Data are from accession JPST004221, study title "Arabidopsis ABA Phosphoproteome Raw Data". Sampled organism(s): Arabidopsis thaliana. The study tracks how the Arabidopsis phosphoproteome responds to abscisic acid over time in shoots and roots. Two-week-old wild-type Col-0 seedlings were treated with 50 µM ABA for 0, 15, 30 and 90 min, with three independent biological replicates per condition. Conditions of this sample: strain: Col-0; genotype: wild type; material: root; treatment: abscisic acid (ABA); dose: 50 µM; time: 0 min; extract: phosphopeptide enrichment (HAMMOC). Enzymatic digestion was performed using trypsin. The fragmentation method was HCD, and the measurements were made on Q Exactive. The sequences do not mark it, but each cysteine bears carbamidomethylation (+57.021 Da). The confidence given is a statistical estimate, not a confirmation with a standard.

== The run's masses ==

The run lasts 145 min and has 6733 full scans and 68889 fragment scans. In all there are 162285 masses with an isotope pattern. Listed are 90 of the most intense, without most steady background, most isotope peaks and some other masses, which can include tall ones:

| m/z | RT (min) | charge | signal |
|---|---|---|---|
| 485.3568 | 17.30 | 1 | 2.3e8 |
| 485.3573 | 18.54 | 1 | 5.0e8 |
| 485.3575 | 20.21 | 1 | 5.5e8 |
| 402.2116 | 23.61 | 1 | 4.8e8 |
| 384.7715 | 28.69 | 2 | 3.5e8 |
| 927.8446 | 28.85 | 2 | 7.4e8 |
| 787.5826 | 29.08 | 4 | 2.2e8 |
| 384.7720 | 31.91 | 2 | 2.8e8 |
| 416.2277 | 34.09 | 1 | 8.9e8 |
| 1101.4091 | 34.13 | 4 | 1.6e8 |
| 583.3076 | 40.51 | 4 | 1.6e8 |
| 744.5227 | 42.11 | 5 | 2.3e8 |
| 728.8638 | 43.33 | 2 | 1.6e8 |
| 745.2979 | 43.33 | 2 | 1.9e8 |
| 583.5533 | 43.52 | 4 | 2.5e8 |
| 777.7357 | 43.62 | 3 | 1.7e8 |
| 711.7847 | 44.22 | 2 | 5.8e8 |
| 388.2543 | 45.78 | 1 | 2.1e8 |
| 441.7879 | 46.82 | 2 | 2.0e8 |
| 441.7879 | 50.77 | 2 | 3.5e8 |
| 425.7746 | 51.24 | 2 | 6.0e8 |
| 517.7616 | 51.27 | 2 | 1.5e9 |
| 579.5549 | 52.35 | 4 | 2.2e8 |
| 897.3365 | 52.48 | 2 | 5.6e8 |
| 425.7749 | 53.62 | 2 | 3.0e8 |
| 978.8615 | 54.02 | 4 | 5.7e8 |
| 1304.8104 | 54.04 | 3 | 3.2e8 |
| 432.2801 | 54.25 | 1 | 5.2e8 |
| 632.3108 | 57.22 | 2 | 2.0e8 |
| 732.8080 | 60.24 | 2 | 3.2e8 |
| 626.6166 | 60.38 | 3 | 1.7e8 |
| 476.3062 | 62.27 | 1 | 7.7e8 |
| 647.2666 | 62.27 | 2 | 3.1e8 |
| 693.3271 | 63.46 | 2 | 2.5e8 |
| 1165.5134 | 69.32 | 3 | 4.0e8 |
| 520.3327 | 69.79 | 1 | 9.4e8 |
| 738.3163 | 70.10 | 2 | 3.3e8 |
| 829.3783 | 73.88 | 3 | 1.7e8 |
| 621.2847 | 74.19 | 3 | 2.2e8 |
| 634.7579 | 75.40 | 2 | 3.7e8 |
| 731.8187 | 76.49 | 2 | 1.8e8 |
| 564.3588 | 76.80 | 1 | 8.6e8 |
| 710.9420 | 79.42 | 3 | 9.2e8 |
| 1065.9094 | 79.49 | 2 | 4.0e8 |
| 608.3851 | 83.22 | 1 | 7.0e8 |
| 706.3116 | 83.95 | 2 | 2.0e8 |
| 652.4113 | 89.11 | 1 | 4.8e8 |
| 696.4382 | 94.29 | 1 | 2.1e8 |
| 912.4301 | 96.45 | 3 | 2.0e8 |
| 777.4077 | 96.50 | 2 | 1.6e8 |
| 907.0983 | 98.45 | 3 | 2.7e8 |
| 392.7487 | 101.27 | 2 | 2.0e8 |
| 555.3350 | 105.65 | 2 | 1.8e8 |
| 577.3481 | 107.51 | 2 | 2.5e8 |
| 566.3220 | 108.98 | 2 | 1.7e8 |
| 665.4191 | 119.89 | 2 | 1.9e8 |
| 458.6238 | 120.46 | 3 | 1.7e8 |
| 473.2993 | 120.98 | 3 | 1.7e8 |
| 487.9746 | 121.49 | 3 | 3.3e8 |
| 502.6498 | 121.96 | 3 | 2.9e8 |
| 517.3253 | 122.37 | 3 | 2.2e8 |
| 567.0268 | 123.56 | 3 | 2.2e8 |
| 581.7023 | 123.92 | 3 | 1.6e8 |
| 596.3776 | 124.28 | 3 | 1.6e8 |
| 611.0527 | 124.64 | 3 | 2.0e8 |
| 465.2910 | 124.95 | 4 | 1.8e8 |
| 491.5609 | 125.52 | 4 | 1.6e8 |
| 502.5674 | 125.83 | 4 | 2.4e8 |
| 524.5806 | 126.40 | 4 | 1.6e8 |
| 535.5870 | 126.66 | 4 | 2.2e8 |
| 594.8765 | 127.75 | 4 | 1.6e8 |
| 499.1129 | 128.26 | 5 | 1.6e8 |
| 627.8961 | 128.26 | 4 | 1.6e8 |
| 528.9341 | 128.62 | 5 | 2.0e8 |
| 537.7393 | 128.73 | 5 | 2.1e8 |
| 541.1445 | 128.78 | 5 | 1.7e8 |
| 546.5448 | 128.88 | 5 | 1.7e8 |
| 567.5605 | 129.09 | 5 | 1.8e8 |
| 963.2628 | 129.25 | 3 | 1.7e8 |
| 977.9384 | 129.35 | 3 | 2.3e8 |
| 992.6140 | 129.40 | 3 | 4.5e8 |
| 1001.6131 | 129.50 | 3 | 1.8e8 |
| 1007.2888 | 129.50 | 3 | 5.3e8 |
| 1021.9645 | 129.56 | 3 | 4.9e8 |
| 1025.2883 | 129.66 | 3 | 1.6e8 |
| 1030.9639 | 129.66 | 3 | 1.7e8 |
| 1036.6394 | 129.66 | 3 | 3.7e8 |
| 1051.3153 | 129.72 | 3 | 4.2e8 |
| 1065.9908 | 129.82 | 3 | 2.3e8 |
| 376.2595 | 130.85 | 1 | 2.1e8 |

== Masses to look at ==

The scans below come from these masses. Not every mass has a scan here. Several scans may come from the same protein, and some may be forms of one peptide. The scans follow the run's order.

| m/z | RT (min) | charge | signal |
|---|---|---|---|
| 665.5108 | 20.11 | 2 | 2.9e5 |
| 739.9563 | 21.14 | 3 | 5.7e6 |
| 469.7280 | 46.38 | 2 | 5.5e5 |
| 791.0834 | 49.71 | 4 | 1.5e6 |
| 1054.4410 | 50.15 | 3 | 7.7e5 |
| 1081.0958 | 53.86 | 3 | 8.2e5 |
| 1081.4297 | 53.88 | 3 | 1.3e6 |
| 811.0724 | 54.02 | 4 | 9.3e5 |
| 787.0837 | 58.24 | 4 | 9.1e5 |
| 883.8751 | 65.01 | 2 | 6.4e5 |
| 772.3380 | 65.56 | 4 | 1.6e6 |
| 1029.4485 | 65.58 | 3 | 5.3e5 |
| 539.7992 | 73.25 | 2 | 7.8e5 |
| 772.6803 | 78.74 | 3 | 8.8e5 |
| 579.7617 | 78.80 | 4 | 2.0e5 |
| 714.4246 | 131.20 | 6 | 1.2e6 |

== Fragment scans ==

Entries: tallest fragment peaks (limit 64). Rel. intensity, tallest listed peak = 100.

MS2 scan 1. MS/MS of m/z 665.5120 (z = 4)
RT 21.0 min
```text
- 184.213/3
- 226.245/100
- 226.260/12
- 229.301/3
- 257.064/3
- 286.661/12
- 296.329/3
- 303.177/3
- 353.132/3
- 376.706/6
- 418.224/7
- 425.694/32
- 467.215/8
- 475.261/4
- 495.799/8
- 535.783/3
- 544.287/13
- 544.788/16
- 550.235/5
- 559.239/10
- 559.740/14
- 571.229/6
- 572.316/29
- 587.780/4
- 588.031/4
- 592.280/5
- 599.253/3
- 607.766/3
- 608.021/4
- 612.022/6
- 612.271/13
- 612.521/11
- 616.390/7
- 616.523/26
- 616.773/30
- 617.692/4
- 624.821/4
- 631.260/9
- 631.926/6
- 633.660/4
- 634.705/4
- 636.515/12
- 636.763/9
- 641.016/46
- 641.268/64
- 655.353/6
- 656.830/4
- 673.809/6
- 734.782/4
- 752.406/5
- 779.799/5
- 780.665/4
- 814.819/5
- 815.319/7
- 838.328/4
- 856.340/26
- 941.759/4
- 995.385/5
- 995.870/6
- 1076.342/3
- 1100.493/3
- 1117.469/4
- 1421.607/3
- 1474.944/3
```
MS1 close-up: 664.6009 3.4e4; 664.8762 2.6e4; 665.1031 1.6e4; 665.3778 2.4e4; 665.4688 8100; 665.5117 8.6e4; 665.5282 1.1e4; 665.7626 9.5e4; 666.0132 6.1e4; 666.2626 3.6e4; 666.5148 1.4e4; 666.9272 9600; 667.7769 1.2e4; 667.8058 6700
Ions assigned: -
Match: no peptide assigned

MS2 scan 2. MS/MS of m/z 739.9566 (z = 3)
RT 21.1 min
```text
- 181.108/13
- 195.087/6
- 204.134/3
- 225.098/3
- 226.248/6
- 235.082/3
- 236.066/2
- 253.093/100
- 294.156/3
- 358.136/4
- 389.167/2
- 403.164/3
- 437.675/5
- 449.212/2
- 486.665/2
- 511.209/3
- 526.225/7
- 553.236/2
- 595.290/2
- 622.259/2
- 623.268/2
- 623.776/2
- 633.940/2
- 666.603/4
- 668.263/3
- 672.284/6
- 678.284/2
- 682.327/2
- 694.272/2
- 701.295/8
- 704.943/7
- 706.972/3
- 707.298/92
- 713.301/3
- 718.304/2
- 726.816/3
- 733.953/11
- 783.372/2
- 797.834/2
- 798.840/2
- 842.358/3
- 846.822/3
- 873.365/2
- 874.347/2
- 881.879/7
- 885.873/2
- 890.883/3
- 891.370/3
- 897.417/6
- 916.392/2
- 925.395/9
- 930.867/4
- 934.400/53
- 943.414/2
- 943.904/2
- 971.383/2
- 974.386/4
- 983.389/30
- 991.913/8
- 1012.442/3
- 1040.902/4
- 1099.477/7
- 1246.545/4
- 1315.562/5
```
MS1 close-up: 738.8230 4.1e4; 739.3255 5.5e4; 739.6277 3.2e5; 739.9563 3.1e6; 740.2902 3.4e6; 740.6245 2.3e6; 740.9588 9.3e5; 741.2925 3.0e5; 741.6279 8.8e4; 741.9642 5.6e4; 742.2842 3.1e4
Ions assigned: {"225.098": "a2", "235.082": "b2-H2O", "253.093": "b2", "358.136": "y3", "403.164": "b8 2+", "437.675": "b9-H3PO4 2+", "449.212": "y8 2+", "486.665": "b9 2+", "511.209": "b10-H3PO4 2+", "526.225": "y5", "553.236": "int(PSSGSH)", "623.776": "y11 2+", "668.263": "b7", "682.327": "y6", "694.272": "y19 3+", "707.298": "precursor-H3PO4 3+", "726.816": "y13-H3PO4 2+", "733.953": "precursor-H2O 3+", "783.372": "y7", "797.834": "b15-H3PO4 2+", "798.840": "y15-H3PO4 2+", "842.358": "y16-H3PO4 2+", "846.822": "b15 2+", "874.347": "b9-H3PO4", "881.879": "b17-H3PO4 2+", "885.873": "y17-H3PO4 2+", "897.417": "y8", "930.867": "b17 2+", "934.400": "y18-H3PO4 2+", "974.386": "y18-H2O 2+", "983.389": "y18 2+", "991.913": "y19-H3PO4 2+", "1012.442": "y9", "1040.902": "y19 2+", "1099.477": "y10", "1246.545": "y11", "1315.562": "y12-H3PO4"}
Match: HDPSSGSHS[Phospho]FSDNTRPAHDS
Confidence in the match: 99%
Source protein: Regulator of Vps4 activity in the MVB pathway protein (ISTL1, F4HUX0)

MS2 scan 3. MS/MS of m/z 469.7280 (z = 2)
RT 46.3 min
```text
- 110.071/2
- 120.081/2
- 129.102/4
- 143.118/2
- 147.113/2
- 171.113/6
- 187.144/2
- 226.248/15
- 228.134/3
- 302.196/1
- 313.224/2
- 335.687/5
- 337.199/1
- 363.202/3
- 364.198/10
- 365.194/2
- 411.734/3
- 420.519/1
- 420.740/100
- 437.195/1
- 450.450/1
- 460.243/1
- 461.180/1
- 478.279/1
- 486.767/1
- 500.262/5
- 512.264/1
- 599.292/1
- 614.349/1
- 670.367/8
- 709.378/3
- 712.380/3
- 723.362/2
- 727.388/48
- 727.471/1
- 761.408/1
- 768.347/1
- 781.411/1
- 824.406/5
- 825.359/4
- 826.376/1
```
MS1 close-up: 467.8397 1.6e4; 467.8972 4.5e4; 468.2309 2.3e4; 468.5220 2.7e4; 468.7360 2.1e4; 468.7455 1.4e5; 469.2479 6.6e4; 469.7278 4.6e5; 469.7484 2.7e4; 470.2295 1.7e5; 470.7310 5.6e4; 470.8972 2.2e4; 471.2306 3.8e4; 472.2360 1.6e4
Ions assigned: {"110.071": "imm H", "120.081": "imm F", "129.102": "y1-H2O", "143.118": "a2", "147.113": "y1", "171.113": "b2", "228.134": "b3", "335.687": "y6-H3PO4 2+", "363.202": "y3-H3PO4", "364.198": "y7-H3PO4 2+", "365.194": "int(GGLH)", "420.740": "precursor-H3PO4 2+", "461.180": "y3", "478.279": "b5", "500.262": "y4-H3PO4", "670.367": "y6-H3PO4", "727.388": "y7-H3PO4", "768.347": "y6", "825.359": "y7"}
Match: IGGLHFS[Phospho]K
Confidence in the match: 99%
Source protein: Protein STICHEL (STI, O64728)

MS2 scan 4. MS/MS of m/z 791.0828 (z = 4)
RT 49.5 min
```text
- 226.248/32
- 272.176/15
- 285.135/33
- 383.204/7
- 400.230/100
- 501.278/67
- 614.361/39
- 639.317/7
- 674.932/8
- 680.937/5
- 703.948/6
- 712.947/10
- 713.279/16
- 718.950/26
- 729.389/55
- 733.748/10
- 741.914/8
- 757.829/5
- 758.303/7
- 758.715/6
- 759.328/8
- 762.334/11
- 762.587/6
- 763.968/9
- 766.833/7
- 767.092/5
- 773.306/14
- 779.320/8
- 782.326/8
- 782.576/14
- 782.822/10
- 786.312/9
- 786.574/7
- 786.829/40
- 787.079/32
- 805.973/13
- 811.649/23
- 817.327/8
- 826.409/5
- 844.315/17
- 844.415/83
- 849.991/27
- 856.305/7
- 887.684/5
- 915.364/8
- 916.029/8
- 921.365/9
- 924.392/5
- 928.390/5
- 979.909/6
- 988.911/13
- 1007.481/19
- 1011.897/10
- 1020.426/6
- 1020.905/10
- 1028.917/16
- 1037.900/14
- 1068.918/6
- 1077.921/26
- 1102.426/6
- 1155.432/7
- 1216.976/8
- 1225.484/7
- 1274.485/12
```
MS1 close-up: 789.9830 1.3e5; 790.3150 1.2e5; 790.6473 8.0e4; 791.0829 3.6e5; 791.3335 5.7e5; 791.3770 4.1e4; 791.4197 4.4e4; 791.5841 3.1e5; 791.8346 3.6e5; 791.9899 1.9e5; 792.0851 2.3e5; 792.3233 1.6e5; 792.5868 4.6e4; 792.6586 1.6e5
Ions assigned: {"285.135": "b2", "383.204": "y3-NH3", "400.230": "y3", "501.278": "y4", "614.361": "y5", "680.937": "b17 3+", "718.950": "b18 3+", "729.389": "y6", "773.306": "b19 3+", "786.574": "precursor-H2O 4+", "786.829": "precursor-NH3 4+", "787.079": "precursor-NH3 4+ isotope", "811.649": "b20 3+", "826.409": "y7-H2O", "844.415": "y7", "849.991": "b21 3+", "856.305": "b6", "887.684": "b22 3+", "921.365": "b23 3+", "928.390": "b16-H3PO4 2+", "1007.481": "y8", "1011.897": "b17-H2O 2+", "1020.905": "b17 2+", "1068.918": "b18-H2O 2+", "1077.921": "b18 2+", "1216.976": "b20 2+", "1225.484": "b21-H3PO4 2+", "1274.485": "b21 2+"}
Match: FHS[Phospho]M[Oxidation]EKPQFDHQNSSGSNYDDLTPQR
Confidence in the match: 65%
Other contenders: FHSM[Oxidation]EKPQFDHQNS[Phospho]SGSNYDDLTPQR (15%); FHSM[Oxidation]EKPQFDHQNSS[Phospho]GSNYDDLTPQR (10%)
Source protein: Regulator of Vps4 activity in the MVB pathway protein (ISTL1, F4HUX0)

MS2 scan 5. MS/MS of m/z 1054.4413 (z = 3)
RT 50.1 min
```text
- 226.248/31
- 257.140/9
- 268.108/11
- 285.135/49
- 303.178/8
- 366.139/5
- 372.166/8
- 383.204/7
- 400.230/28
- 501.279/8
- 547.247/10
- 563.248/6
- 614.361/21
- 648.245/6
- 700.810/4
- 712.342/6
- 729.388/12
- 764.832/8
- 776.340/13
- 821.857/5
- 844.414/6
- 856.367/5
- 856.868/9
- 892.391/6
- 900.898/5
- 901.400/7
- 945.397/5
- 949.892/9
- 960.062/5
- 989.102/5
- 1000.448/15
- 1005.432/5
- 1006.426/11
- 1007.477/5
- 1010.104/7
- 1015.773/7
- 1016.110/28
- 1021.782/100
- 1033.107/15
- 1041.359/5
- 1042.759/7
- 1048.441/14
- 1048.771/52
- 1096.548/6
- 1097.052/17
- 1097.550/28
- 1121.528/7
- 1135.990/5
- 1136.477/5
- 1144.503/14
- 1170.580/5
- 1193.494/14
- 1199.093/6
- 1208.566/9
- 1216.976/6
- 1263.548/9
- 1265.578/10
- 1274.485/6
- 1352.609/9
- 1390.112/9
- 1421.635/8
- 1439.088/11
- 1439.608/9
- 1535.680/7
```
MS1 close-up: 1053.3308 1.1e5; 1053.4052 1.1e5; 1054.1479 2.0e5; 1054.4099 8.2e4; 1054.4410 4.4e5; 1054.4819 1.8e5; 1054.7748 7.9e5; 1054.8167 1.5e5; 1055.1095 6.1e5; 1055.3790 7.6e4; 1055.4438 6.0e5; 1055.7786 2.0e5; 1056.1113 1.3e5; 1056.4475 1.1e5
Ions assigned: {"257.140": "a2", "285.135": "b2", "303.178": "y2", "372.166": "b3", "383.204": "y3-NH3", "400.230": "y3", "501.279": "y4", "614.361": "y5", "648.245": "b5", "700.810": "b11 2+", "712.342": "b6-CH4SO", "729.388": "y6", "764.832": "b12 2+", "776.340": "b6", "821.857": "b13 2+", "844.414": "y7", "856.367": "b7-NH3", "900.898": "y16-H3PO4 2+", "901.400": "y16-H3PO4 2+ isotope", "949.892": "y16 2+", "1007.477": "y8", "1021.782": "precursor-H3PO4 3+", "1033.107": "precursor-CH4SO 3+", "1048.441": "precursor-H2O 3+", "1048.771": "precursor-NH3 3+", "1121.528": "y9", "1144.503": "y20-H3PO4 2+", "1193.494": "y20 2+", "1208.566": "y10", "1216.976": "b20 2+", "1263.548": "b10", "1265.578": "y11", "1274.485": "b21 2+", "1352.609": "y12", "1390.112": "y24-H3PO4 2+", "1421.635": "y13-H3PO4", "1439.088": "y24 2+", "1535.680": "y14-H3PO4"}
Match: FHSM[Oxidation]EKPQFDHQNS[Phospho]SGSNYDDLTPQR
Confidence in the match: 95%
Source protein: Regulator of Vps4 activity in the MVB pathway protein (ISTL1, F4HUX0)

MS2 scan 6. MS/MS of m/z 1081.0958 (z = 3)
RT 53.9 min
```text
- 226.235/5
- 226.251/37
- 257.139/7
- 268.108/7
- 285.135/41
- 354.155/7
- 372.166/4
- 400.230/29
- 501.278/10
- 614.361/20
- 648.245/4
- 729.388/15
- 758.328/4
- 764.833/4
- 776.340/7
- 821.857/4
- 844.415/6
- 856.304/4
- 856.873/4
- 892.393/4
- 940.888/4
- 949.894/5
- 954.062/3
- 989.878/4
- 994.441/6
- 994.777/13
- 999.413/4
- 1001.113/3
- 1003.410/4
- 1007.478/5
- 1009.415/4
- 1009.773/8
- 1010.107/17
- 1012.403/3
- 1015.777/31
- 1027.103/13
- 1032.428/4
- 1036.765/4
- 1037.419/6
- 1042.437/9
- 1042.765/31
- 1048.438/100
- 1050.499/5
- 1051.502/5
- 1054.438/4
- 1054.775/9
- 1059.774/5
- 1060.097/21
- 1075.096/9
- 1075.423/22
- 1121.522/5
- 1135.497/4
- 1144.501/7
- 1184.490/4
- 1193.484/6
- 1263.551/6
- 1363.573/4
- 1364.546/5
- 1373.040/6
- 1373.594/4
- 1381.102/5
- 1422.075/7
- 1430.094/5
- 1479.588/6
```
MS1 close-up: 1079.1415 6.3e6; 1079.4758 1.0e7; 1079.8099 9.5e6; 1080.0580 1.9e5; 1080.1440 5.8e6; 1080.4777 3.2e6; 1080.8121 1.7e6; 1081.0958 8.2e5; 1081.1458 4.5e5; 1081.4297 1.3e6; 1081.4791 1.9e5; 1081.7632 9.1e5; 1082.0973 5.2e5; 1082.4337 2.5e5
Ions assigned: {"257.139": "a2", "285.135": "b2", "354.155": "b3-H2O", "372.166": "b3", "400.230": "y3", "501.278": "y4", "614.361": "y5", "648.245": "b5", "729.388": "y6", "758.328": "b6-H2O", "764.833": "b12 2+", "776.340": "b6", "821.857": "b13 2+", "844.415": "y7", "940.888": "y16-H3PO4 2+", "989.878": "y16 2+", "1007.478": "y8", "1048.438": "precursor-H3PO4 3+", "1075.096": "precursor-H2O 3+", "1075.423": "precursor-NH3 3+", "1121.522": "y9", "1184.490": "y20-H3PO4 2+", "1263.551": "b10", "1430.094": "y24-H3PO4 2+"}
Match: FHSM[Oxidation]EKPQFDHQNSS[Phospho]GS[Phospho]NYDDLTPQR
Confidence in the match: 40%
Other contenders: FHSM[Oxidation]EKPQFDHQNS[Phospho]S[Phospho]GSNYDDLTPQR (30%); FHSM[Oxidation]EKPQFDHQNS[Phospho]SGS[Phospho]NYDDLTPQR (30%)
Source protein: Regulator of Vps4 activity in the MVB pathway protein (ISTL1, F4HUX0)

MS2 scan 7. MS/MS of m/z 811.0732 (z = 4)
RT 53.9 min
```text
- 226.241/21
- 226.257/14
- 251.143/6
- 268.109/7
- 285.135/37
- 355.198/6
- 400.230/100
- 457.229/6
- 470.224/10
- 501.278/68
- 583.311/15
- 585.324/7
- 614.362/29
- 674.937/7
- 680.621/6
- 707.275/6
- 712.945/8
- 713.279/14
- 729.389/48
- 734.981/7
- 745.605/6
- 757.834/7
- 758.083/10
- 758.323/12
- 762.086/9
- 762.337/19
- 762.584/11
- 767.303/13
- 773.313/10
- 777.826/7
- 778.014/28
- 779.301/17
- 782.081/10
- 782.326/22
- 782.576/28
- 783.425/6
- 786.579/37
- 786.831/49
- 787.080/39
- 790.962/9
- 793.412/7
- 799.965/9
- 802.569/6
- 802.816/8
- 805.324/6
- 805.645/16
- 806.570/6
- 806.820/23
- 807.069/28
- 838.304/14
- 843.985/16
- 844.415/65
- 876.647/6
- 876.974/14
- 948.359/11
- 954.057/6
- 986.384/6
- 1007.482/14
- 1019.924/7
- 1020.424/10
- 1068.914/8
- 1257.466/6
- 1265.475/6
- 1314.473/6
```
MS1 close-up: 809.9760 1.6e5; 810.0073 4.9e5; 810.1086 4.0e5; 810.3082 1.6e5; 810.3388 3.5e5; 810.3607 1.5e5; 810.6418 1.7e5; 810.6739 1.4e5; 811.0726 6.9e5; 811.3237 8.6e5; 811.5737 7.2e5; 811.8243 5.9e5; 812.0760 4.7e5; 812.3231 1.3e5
Ions assigned: {"251.143": "y4 2+", "285.135": "b2", "355.198": "int(EKP)", "400.230": "y3", "501.278": "y4", "614.362": "y5", "729.389": "y6", "745.605": "b18 3+", "758.323": "b6-H3PO4", "786.579": "precursor-H3PO4 4+", "786.831": "precursor-H3PO4 4+ isotope", "787.080": "precursor-H3PO4 4+ 2nd isotope", "799.965": "b19 3+", "806.570": "precursor-H2O 4+", "806.820": "precursor-NH3 4+", "807.069": "precursor-NH3 4+ isotope", "838.304": "b20 3+", "844.415": "y7", "876.647": "b21 3+", "876.974": "b21 3+ isotope", "986.384": "y24 3+", "1007.482": "y8", "1068.914": "b18-H3PO4 2+", "1265.475": "b21-H3PO4 2+", "1314.473": "b21 2+"}
Match: FHS[Phospho]M[Oxidation]EKPQFDHQNS[Phospho]SGSNYDDLTPQR
Confidence in the match: 30%
Other contenders: FHS[Phospho]M[Oxidation]EKPQFDHQNSS[Phospho]GSNYDDLTPQR (20%); FHS[Phospho]M[Oxidation]EKPQFDHQNSSGS[Phospho]NYDDLTPQR (15%); FHSM[Oxidation]EKPQFDHQNS[Phospho]S[Phospho]GSNYDDLTPQR (10%); other (25%)
Source protein: Regulator of Vps4 activity in the MVB pathway protein (ISTL1, F4HUX0), if the peptide is right

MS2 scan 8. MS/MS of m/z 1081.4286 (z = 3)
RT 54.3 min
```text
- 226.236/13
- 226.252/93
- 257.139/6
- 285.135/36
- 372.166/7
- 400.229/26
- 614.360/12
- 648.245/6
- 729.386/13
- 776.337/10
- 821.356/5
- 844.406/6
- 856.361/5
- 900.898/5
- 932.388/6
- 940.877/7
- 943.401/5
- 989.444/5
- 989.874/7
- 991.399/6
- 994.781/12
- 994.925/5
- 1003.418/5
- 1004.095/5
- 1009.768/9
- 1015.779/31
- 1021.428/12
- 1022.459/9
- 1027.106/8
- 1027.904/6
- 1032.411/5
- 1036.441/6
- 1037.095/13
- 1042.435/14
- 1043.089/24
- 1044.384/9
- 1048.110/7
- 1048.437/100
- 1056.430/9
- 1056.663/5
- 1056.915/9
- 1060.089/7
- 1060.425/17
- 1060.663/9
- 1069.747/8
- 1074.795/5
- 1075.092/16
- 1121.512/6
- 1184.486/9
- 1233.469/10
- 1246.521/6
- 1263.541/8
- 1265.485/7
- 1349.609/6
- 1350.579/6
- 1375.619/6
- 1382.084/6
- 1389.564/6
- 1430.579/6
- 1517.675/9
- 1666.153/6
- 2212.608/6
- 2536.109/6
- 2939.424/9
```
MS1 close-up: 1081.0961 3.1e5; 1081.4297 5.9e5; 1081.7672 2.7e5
Ions assigned: {"257.139": "a2", "285.135": "b2", "372.166": "b3", "400.229": "y3", "614.360": "y5", "648.245": "b5", "729.386": "y6", "776.337": "b6", "844.406": "y7", "856.361": "b7-NH3", "940.877": "y16-H3PO4 2+", "989.874": "y16 2+", "1048.437": "precursor-H3PO4 3+", "1075.092": "precursor-H2O 3+", "1121.512": "y9", "1184.486": "y20-H3PO4 2+", "1233.469": "y20 2+", "1246.521": "b10-NH3", "1263.541": "b10", "1265.485": "b21-H3PO4 2+"}
Match: FHSM[Oxidation]EKPQFDHQNS[Phospho]SGS[Phospho]NYDDLTPQR via the M+1 peak
Confidence in the match: 40%
Other contenders: FHSM[Oxidation]EKPQFDHQNS[Phospho]S[Phospho]GSNYDDLTPQR via the M+1 peak (40%); FHSM[Oxidation]EKPQFDHQNSS[Phospho]GS[Phospho]NYDDLTPQR via the M+1 peak (5%)
Source protein: Regulator of Vps4 activity in the MVB pathway protein (ISTL1, F4HUX0)

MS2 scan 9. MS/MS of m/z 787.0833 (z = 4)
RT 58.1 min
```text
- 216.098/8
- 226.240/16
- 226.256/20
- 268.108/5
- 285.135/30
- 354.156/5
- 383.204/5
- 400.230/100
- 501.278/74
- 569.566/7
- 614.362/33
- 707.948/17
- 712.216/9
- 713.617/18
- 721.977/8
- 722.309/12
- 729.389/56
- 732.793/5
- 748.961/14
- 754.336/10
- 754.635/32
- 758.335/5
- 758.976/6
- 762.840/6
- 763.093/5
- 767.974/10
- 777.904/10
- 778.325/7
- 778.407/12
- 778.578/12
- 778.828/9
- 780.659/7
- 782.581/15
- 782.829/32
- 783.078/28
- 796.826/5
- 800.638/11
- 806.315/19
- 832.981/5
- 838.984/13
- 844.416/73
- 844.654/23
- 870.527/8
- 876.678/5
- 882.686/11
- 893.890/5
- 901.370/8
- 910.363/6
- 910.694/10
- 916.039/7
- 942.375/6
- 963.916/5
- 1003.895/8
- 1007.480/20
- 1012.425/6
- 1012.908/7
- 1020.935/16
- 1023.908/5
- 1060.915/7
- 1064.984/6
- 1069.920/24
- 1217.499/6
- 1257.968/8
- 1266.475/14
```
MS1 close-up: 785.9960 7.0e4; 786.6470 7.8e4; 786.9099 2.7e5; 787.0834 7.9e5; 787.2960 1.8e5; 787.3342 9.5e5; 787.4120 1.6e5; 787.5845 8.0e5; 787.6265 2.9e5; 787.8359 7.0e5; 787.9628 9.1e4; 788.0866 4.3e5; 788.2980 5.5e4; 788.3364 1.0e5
Against scan 5, the neutral mass is about 16.00 Da lighter. Shared peaks include that scan's b2, y3, y4, y5, y6, y7 and y8. Moved by the same mass, divided by the ion's charge: that scan's b21 2+ to 1266.475.
Ions assigned: {"285.135": "b2", "354.156": "b3-H3PO4", "383.204": "y3-NH3", "400.230": "y3", "501.278": "y4", "569.566": "b13 3+", "614.362": "y5", "712.216": "b5", "713.617": "b18 3+", "729.389": "y6", "732.793": "b11 2+", "767.974": "b19 3+", "782.581": "precursor-H2O 4+", "782.829": "precursor-NH3 4+", "783.078": "precursor-NH3 4+ isotope", "796.826": "b12 2+", "806.315": "b20 3+", "844.416": "y7", "844.654": "b21 3+", "916.039": "b23 3+", "963.916": "b17-H3PO4 2+", "1003.895": "b17-H2O 2+", "1007.480": "y8", "1012.908": "b17 2+", "1020.935": "b18-H3PO4 2+", "1060.915": "b18-H2O 2+", "1069.920": "b18 2+", "1217.499": "b21-H3PO4 2+", "1257.968": "b21-NH3 2+", "1266.475": "b21 2+"}
Match: FHS[Phospho]MEKPQFDHQNSSGSNYDDLTPQR
Confidence in the match: 98%
Source protein: Regulator of Vps4 activity in the MVB pathway protein (ISTL1, F4HUX0)

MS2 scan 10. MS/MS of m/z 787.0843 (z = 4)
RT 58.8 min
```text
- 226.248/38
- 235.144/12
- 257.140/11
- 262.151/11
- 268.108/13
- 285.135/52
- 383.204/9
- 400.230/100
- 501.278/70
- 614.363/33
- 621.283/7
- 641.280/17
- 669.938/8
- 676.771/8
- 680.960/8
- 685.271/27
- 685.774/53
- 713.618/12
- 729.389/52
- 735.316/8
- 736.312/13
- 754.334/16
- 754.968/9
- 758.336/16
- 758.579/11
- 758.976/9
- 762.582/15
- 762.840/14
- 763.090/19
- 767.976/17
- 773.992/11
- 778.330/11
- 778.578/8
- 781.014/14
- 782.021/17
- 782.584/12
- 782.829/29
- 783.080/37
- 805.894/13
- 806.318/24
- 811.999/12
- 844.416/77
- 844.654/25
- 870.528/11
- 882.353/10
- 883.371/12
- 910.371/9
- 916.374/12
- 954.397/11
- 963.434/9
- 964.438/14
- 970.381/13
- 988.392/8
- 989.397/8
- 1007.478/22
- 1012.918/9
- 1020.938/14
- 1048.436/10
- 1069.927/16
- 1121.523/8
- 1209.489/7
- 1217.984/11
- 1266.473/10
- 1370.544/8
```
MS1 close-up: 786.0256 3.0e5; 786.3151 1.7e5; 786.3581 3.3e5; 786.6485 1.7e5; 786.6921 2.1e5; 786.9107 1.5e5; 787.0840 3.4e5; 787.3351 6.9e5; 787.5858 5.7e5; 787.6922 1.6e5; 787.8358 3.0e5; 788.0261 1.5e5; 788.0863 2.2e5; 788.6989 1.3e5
Ions assigned: {"257.140": "a2", "285.135": "b2", "383.204": "y3-NH3", "400.230": "y3", "501.278": "y4", "614.363": "y5", "713.618": "b18 3+", "729.389": "y6", "762.582": "precursor-H3PO4 4+", "762.840": "precursor-H3PO4 4+ isotope", "763.090": "precursor-H3PO4 4+ 2nd isotope", "767.976": "b19 3+", "782.584": "precursor-H2O 4+", "782.829": "precursor-NH3 4+", "783.080": "precursor-NH3 4+ isotope", "806.318": "b20 3+", "844.416": "y7", "844.654": "b21 3+", "882.353": "b22 3+", "954.397": "y24 3+", "1007.478": "y8", "1020.938": "b18-H3PO4 2+", "1069.927": "b18 2+", "1121.523": "y9", "1266.473": "b21 2+"}
Match: FHS[Phospho]MEKPQFDHQNSSGSNYDDLTPQR
Confidence in the match: 35%
Other contenders: FHSMEKPQFDHQNS[Phospho]SGSNYDDLTPQR (25%); FHSMEKPQFDHQNSS[Phospho]GSNYDDLTPQR (20%); FHSMEKPQFDHQNSSGS[Phospho]NYDDLTPQR (5%)
Source protein: Regulator of Vps4 activity in the MVB pathway protein (ISTL1, F4HUX0)

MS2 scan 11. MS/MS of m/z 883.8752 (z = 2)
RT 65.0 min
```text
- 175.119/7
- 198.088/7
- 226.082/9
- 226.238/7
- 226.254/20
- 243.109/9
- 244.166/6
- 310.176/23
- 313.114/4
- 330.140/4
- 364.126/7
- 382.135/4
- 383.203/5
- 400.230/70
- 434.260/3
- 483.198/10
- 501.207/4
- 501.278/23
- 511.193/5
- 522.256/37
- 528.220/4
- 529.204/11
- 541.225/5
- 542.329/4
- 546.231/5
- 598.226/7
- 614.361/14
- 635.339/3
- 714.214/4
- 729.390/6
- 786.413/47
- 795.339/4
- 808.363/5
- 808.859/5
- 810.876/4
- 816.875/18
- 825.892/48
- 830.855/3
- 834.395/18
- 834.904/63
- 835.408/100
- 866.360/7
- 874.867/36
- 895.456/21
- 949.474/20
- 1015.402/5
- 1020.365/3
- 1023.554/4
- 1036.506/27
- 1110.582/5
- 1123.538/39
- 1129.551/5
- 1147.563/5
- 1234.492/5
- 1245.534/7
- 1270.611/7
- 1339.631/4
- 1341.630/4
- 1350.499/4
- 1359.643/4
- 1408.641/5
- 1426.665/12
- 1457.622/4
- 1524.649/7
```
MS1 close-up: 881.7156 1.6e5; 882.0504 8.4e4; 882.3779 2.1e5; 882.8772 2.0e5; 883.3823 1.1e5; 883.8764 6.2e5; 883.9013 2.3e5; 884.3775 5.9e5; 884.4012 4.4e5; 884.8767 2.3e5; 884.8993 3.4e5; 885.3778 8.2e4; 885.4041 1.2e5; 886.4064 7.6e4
Ions assigned: {"175.119": "y1", "226.082": "b2-NH3", "243.109": "b2", "313.114": "b3-NH3", "330.140": "b3", "383.203": "y3-NH3", "400.230": "y3", "501.278": "y4", "546.231": "b5-H3PO4", "614.361": "y5", "714.214": "b6-NH3", "729.390": "y6", "786.413": "y7", "874.867": "precursor-H2O 2+", "949.474": "y8", "1036.506": "y9", "1123.538": "y10", "1270.611": "y11", "1339.631": "y12-H3PO4", "1350.499": "b12-NH3", "1426.665": "y13-H3PO4", "1524.649": "y13"}
Match: QNSS[Phospho]FSSYGDLTPQR
Confidence in the match: 99%
Source protein: Regulator of Vps4 activity in the MVB pathway protein (ISTL1, F4HUX0)

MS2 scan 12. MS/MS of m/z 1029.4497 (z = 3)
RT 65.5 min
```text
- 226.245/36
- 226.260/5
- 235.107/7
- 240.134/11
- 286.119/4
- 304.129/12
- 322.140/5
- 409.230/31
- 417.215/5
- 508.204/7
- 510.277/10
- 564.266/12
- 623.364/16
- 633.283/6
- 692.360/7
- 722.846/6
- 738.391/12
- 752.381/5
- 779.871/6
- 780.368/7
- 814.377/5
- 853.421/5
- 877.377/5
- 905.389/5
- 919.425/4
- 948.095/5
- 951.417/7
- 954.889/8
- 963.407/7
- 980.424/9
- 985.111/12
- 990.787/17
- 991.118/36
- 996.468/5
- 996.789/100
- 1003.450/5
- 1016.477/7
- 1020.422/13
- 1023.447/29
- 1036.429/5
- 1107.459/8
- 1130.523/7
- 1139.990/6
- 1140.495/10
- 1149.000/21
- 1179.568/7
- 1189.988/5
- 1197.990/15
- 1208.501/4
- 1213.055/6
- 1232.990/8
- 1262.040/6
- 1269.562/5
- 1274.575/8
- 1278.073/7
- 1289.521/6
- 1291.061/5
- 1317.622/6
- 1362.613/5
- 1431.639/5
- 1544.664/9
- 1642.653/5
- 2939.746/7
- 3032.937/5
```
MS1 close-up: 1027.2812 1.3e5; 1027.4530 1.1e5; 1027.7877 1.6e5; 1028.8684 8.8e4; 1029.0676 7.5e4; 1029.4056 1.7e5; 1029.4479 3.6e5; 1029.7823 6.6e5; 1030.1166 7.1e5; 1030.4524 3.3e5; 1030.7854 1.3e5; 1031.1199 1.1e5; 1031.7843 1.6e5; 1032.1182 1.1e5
Ions assigned: {"235.107": "b2", "304.129": "b3-H2O", "322.140": "b3", "409.230": "y3", "417.215": "b4-H2O", "510.277": "y4", "564.266": "b5", "623.364": "y5", "692.360": "b6", "722.846": "b12 2+", "738.391": "y6", "779.871": "b13 2+", "780.368": "b13 2+ isotope", "814.377": "b14-H3PO4 2+", "853.421": "y7", "951.417": "y24 3+", "980.424": "y25 3+", "996.789": "precursor-H3PO4 3+", "1016.477": "y8", "1023.447": "precursor-H2O 3+", "1130.523": "y9", "1149.000": "y20-H3PO4 2+", "1179.568": "b10", "1197.990": "y20 2+", "1213.055": "y21-H3PO4 2+", "1262.040": "y21 2+", "1274.575": "y11", "1544.664": "y14-H3PO4", "1642.653": "y14"}
Match: FSSLEKPQFDHQNS[Phospho]SGSNYDDLTPHR
Confidence in the match: 70%
Other contenders: FSSLEKPQFDHQNSS[Phospho]GSNYDDLTPHR (25%)
Source protein: Regulator of Vps4 activity in the MVB pathway protein (ISTL1, F4HUX0)

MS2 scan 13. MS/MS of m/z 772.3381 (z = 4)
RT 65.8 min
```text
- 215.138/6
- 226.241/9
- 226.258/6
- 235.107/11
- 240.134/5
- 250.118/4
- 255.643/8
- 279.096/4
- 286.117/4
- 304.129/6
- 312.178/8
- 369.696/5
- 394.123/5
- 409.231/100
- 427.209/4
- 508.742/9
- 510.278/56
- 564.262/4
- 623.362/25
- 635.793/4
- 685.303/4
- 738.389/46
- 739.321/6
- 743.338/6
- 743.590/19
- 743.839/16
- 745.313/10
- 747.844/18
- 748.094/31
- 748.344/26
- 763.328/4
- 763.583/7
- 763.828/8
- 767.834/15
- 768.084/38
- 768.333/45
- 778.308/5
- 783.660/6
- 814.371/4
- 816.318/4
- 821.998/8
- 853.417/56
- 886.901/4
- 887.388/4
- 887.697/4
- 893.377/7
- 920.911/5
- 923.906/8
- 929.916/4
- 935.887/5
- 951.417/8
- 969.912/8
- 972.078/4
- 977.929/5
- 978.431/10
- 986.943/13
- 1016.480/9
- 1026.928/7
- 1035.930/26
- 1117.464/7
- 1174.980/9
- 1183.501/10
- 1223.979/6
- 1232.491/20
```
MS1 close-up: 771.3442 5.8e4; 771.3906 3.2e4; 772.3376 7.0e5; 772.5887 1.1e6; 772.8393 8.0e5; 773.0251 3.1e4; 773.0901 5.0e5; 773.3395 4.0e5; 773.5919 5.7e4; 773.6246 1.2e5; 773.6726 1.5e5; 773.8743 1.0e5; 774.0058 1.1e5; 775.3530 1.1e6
Ions assigned: {"215.138": "int(LT)", "235.107": "b2", "255.643": "y4 2+", "279.096": "int(YD)", "304.129": "b3-H2O", "312.178": "y2", "369.696": "y6 2+", "394.123": "int(YDD)", "409.231": "y3", "427.209": "y7 2+", "508.742": "y8 2+", "510.278": "y4", "564.262": "b5", "623.362": "y5", "738.389": "y6", "745.313": "b19 3+", "747.844": "precursor-H3PO4 4+", "748.094": "precursor-H3PO4 4+ isotope", "748.344": "precursor-H3PO4 4+ 2nd isotope", "767.834": "precursor-H2O 4+", "768.084": "precursor-NH3 4+", "768.333": "precursor-NH3 4+ isotope", "783.660": "b20 3+", "814.371": "b14-H3PO4 2+", "821.998": "b21 3+", "853.417": "y7", "893.377": "b23 3+", "929.916": "b17-H3PO4 2+", "951.417": "y24 3+", "969.912": "b17-H2O 2+", "986.943": "b18-H3PO4 2+", "1016.480": "y8", "1026.928": "b18-H2O 2+", "1035.930": "b18 2+", "1117.464": "b19 2+", "1174.980": "b20 2+", "1183.501": "b21-H3PO4 2+", "1223.979": "b21-NH3 2+", "1232.491": "b21 2+"}
Match: FSSLEKPQFDHQNS[Phospho]SGSNYDDLTPHR
Confidence in the match: 45%
Other contenders: FSSLEKPQFDHQNSS[Phospho]GSNYDDLTPHR (20%); FSS[Phospho]LEKPQFDHQNSSGSNYDDLTPHR (10%); FSSLEKPQFDHQNSSGS[Phospho]NYDDLTPHR (5%)
Source protein: Regulator of Vps4 activity in the MVB pathway protein (ISTL1, F4HUX0)

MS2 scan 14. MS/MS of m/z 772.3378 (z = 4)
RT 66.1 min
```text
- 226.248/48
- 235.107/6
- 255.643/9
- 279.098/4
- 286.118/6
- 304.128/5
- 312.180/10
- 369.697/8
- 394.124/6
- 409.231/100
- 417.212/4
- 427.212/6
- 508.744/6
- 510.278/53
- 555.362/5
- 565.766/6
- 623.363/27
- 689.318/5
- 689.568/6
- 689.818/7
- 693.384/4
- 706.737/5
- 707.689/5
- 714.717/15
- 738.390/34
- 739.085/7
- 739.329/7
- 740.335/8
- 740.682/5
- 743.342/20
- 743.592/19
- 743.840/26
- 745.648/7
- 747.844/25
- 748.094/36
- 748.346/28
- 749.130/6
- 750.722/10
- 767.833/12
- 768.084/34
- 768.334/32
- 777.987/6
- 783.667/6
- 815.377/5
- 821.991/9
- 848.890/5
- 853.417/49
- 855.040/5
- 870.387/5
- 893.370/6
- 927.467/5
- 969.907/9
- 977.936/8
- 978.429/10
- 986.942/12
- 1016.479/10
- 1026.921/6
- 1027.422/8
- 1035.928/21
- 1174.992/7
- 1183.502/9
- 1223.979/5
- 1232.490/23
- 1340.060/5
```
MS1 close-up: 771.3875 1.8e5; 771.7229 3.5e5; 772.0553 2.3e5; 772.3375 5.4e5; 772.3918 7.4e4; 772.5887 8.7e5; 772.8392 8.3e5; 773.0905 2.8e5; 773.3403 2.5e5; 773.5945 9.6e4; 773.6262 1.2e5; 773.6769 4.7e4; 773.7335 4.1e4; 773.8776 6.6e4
Ions assigned: {"235.107": "b2", "255.643": "y4 2+", "279.098": "int(YD)", "304.128": "b3-H3PO4", "312.180": "y2", "369.697": "y6 2+", "394.124": "int(YDD)", "409.231": "y3", "417.212": "b4-H3PO4", "427.212": "y7 2+", "508.744": "y8 2+", "510.278": "y4", "565.766": "y9 2+", "623.363": "y5", "738.390": "y6", "747.844": "precursor-H3PO4 4+", "748.094": "precursor-H3PO4 4+ isotope", "748.346": "precursor-H3PO4 4+ 2nd isotope", "767.833": "precursor-H2O 4+", "768.084": "precursor-NH3 4+", "768.334": "precursor-NH3 4+ isotope", "821.991": "b21 3+", "853.417": "y7", "893.370": "b23 3+", "969.907": "b17-H2O 2+", "986.942": "b18-H3PO4 2+", "1016.479": "y8", "1026.921": "b18-H2O 2+", "1027.422": "b18-NH3 2+", "1035.928": "b18 2+", "1183.502": "b21-H3PO4 2+", "1223.979": "b21-NH3 2+", "1232.490": "b21 2+"}
Match: FSS[Phospho]LEKPQFDHQNSSGSNYDDLTPHR
Confidence in the match: 25%
Other contenders: FSSLEKPQFDHQNS[Phospho]SGSNYDDLTPHR (25%); FSSLEKPQFDHQNSS[Phospho]GSNYDDLTPHR (25%); FSSLEKPQFDHQNSSGS[Phospho]NYDDLTPHR (15%); other (10%)
Source protein: Regulator of Vps4 activity in the MVB pathway protein (ISTL1, F4HUX0)

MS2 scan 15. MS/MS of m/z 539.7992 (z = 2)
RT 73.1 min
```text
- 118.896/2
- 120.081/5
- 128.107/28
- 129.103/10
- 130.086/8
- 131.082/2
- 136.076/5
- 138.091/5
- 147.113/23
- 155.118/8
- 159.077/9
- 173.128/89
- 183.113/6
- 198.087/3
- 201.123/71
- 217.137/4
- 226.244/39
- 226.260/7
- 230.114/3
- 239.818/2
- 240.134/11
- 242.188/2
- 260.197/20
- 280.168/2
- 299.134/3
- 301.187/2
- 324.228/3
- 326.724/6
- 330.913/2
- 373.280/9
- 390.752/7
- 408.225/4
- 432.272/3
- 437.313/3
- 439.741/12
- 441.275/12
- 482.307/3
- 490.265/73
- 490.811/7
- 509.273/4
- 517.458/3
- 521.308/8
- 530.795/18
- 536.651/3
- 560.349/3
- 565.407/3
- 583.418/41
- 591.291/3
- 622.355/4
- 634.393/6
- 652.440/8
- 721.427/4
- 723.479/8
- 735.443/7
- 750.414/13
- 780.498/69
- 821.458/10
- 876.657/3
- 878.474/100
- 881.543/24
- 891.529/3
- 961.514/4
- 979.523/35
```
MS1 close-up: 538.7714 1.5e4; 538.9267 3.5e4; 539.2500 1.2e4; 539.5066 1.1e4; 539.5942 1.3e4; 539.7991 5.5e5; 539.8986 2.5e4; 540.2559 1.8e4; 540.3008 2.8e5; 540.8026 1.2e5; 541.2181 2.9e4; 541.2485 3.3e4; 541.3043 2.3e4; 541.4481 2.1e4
Ions assigned: {"129.103": "y1-H2O", "130.086": "y1-NH3", "131.082": "int(TG-CO)", "147.113": "y1", "159.077": "int(TG)", "173.128": "a2", "183.113": "b2-H2O", "201.123": "b2", "230.114": "int(TGA)", "240.134": "b3-H2O", "242.188": "y2-H2O", "260.197": "y2", "324.228": "int(PLL)", "326.724": "y6-H3PO4 2+", "373.280": "y3", "390.752": "y8-H3PO4 2+", "437.313": "int(PLLL)", "439.741": "y8 2+", "441.275": "y9-H3PO4 2+", "490.265": "y9 2+", "490.811": "precursor-H3PO4 2+", "530.795": "precursor-H2O 2+", "583.418": "y5", "652.440": "y6-H3PO4", "721.427": "b8-H3PO4", "723.479": "y7-H3PO4", "750.414": "y6", "780.498": "y8-H3PO4", "821.458": "y7", "878.474": "y8", "881.543": "y9-H3PO4", "961.514": "y9-H2O", "979.523": "y9"}
Match: VTGAS[Phospho]PLLLK
Confidence in the match: 99%
Source protein: Protein STICHEL (STI, O64728)

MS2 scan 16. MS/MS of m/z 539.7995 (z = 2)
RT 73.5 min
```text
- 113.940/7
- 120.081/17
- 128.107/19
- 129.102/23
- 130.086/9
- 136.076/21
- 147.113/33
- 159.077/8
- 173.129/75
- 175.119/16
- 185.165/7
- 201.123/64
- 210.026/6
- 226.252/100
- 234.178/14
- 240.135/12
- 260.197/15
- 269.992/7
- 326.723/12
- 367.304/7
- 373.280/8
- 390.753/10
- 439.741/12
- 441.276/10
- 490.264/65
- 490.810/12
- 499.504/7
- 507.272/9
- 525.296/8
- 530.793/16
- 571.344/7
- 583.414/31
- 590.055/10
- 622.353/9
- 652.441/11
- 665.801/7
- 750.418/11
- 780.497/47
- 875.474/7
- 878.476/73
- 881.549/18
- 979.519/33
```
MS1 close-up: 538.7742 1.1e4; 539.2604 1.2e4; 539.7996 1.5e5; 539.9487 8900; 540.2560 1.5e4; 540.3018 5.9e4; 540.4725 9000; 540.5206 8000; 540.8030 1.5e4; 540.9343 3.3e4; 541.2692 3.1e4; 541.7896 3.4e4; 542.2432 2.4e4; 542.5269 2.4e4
Same precursor as scan 15 and at about the same time. The peaks in common include scan 15's y2, y3, y5, y6, y8, y8 2+, y9 and y9 2+.
Ions assigned: {"129.102": "y1-H2O", "130.086": "y1-NH3", "147.113": "y1", "159.077": "int(TG)", "173.129": "a2", "201.123": "b2", "240.135": "b3-H2O", "260.197": "y2", "326.723": "y6-H3PO4 2+", "373.280": "y3", "390.753": "y8-H3PO4 2+", "439.741": "y8 2+", "441.276": "y9-H3PO4 2+", "490.264": "y9 2+", "490.810": "precursor-H3PO4 2+", "530.793": "precursor-H2O 2+", "583.414": "y5", "652.441": "y6-H3PO4", "750.418": "y6", "780.497": "y8-H3PO4", "878.476": "y8", "881.549": "y9-H3PO4", "979.519": "y9"}
Match: VTGAS[Phospho]PLLLK
Confidence in the match: 99%
Source protein: Protein STICHEL (STI, O64728)

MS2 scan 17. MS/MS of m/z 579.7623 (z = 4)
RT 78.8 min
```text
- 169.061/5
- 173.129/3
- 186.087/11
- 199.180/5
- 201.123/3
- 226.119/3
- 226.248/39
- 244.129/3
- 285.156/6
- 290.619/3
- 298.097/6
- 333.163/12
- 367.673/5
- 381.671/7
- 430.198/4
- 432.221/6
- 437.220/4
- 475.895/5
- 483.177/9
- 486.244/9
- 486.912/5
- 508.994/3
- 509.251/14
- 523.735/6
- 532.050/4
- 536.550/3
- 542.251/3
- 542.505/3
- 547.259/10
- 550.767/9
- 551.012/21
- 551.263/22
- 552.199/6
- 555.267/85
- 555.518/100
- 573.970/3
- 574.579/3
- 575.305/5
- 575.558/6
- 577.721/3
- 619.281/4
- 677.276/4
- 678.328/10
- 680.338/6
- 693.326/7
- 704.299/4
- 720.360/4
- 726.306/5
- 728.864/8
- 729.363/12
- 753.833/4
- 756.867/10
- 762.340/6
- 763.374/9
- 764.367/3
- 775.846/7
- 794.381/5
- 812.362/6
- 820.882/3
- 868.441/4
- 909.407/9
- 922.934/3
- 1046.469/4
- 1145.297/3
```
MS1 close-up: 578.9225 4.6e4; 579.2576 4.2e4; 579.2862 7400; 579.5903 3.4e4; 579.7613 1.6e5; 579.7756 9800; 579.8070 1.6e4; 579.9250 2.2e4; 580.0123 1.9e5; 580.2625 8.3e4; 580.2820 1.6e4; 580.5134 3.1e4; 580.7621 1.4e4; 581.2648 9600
Ions assigned: {"169.061": "b2-NH3", "186.087": "b2", "244.129": "y2-NH3", "290.619": "b5 2+", "381.671": "b7-H3PO4 2+", "430.198": "b8-H3PO4 2+", "432.221": "y4", "483.177": "b4", "486.244": "y13 3+", "523.735": "y9 2+", "555.267": "precursor-H3PO4 4+", "555.518": "precursor-H3PO4 4+ isotope", "680.338": "y12 2+", "728.864": "y13 2+", "729.363": "y13 2+ isotope", "762.340": "b7-H3PO4", "763.374": "b14-H3PO4 2+", "794.381": "y7", "812.362": "b14 2+", "868.441": "y16-H3PO4 2+", "909.407": "y8", "1046.469": "y9"}
Match: GQHCPLS[Phospho]PSLLHDTNFGNNK
Confidence in the match: 99%
Source protein: Protein STICHEL (STI, O64728)

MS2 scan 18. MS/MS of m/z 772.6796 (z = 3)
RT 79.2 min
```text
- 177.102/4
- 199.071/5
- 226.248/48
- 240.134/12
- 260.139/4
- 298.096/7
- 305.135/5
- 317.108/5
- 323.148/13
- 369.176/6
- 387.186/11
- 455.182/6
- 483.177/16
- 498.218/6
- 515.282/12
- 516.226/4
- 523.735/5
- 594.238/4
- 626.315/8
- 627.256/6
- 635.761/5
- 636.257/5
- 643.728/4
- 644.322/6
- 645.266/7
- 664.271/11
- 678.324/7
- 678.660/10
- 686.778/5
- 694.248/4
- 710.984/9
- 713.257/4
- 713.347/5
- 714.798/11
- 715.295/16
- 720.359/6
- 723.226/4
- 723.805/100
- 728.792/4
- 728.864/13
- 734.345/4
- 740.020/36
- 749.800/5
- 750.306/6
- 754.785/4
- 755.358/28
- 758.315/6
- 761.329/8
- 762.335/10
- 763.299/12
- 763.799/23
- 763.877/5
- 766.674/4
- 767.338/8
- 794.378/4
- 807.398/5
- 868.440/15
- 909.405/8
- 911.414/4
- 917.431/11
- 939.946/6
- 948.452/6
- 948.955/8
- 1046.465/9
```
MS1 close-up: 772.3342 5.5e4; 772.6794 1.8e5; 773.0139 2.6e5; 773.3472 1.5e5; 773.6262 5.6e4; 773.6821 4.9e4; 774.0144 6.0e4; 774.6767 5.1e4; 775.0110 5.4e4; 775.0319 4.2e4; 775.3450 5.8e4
The same neutral mass as scan 17, at another charge and at about the same time. Shared peaks include scan 17's b4, y7, y8, y9, y9 2+ and y13 2+.
Ions assigned: {"305.135": "b3-H2O", "323.148": "b3", "455.182": "a4", "483.177": "b4", "523.735": "y9 2+", "710.984": "y18 3+", "728.864": "y13 2+", "740.020": "precursor-H3PO4 3+", "762.335": "b7-H3PO4", "766.674": "precursor-H2O 3+", "794.378": "y7", "868.440": "y16-H3PO4 2+", "909.405": "y8", "917.431": "y16 2+", "948.452": "y17-H3PO4 2+", "948.955": "y17-H3PO4 2+ isotope", "1046.465": "y9"}
Match: GQHCPLS[Phospho]PSLLHDTNFGNNK
Confidence in the match: 90%
Source protein: Protein STICHEL (STI, O64728)

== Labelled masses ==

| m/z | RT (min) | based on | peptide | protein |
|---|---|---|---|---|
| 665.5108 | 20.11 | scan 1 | no label | - |
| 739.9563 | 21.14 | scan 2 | HDPSSGSHS[Phospho]FSDNTRPAHDS | ISTL1 |
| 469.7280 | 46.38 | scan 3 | IGGLHFS[Phospho]K | STI |
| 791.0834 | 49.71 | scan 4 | FHS[Phospho]M[Oxidation]EKPQFDHQNSSGSNYDDLTPQR (site uncertain) | ISTL1 |
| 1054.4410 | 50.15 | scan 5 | FHSM[Oxidation]EKPQFDHQNS[Phospho]SGSNYDDLTPQR | ISTL1 |
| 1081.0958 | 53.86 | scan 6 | FHSM[Oxidation]EKPQFDHQNSS[Phospho]GS[Phospho]NYDDLTPQR (site uncertain) | ISTL1 |
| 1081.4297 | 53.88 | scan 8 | FHSM[Oxidation]EKPQFDHQNS[Phospho]SGS[Phospho]NYDDLTPQR via the M+1 peak (site uncertain) | ISTL1 |
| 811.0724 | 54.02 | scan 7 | FHS[Phospho]M[Oxidation]EKPQFDHQNS[Phospho]SGSNYDDLTPQR (only a guess) | ISTL1, if the peptide is right |
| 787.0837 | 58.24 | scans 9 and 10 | FHS[Phospho]MEKPQFDHQNSSGSNYDDLTPQR | ISTL1 |
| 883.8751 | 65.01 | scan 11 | QNSS[Phospho]FSSYGDLTPQR | ISTL1 |
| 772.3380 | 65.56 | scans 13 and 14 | FSSLEKPQFDHQNS[Phospho]SGSNYDDLTPHR (site uncertain) | ISTL1 |
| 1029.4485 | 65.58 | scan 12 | FSSLEKPQFDHQNS[Phospho]SGSNYDDLTPHR (site uncertain) | ISTL1 |
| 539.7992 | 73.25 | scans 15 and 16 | VTGAS[Phospho]PLLLK | STI |
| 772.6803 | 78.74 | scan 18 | GQHCPLS[Phospho]PSLLHDTNFGNNK | STI |
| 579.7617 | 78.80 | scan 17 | GQHCPLS[Phospho]PSLLHDTNFGNNK | STI |
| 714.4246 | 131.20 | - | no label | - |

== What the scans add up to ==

- Scans 2, 4, 5, 6, 8, 9, 10, 11, 12, 13 and 14: 4 peptides of Regulator of Vps4 activity in the MVB pathway protein (ISTL1, F4HUX0). These scans cover residues 497-563 and 630-649 of its 649 residues. Scan 7 may belong here too.
- Scans 3, 15, 16, 17 and 18: 3 peptides of Protein STICHEL (STI, O64728). These scans cover residues 220-229, 839-846 and 1131-1150 of its 1218 residues.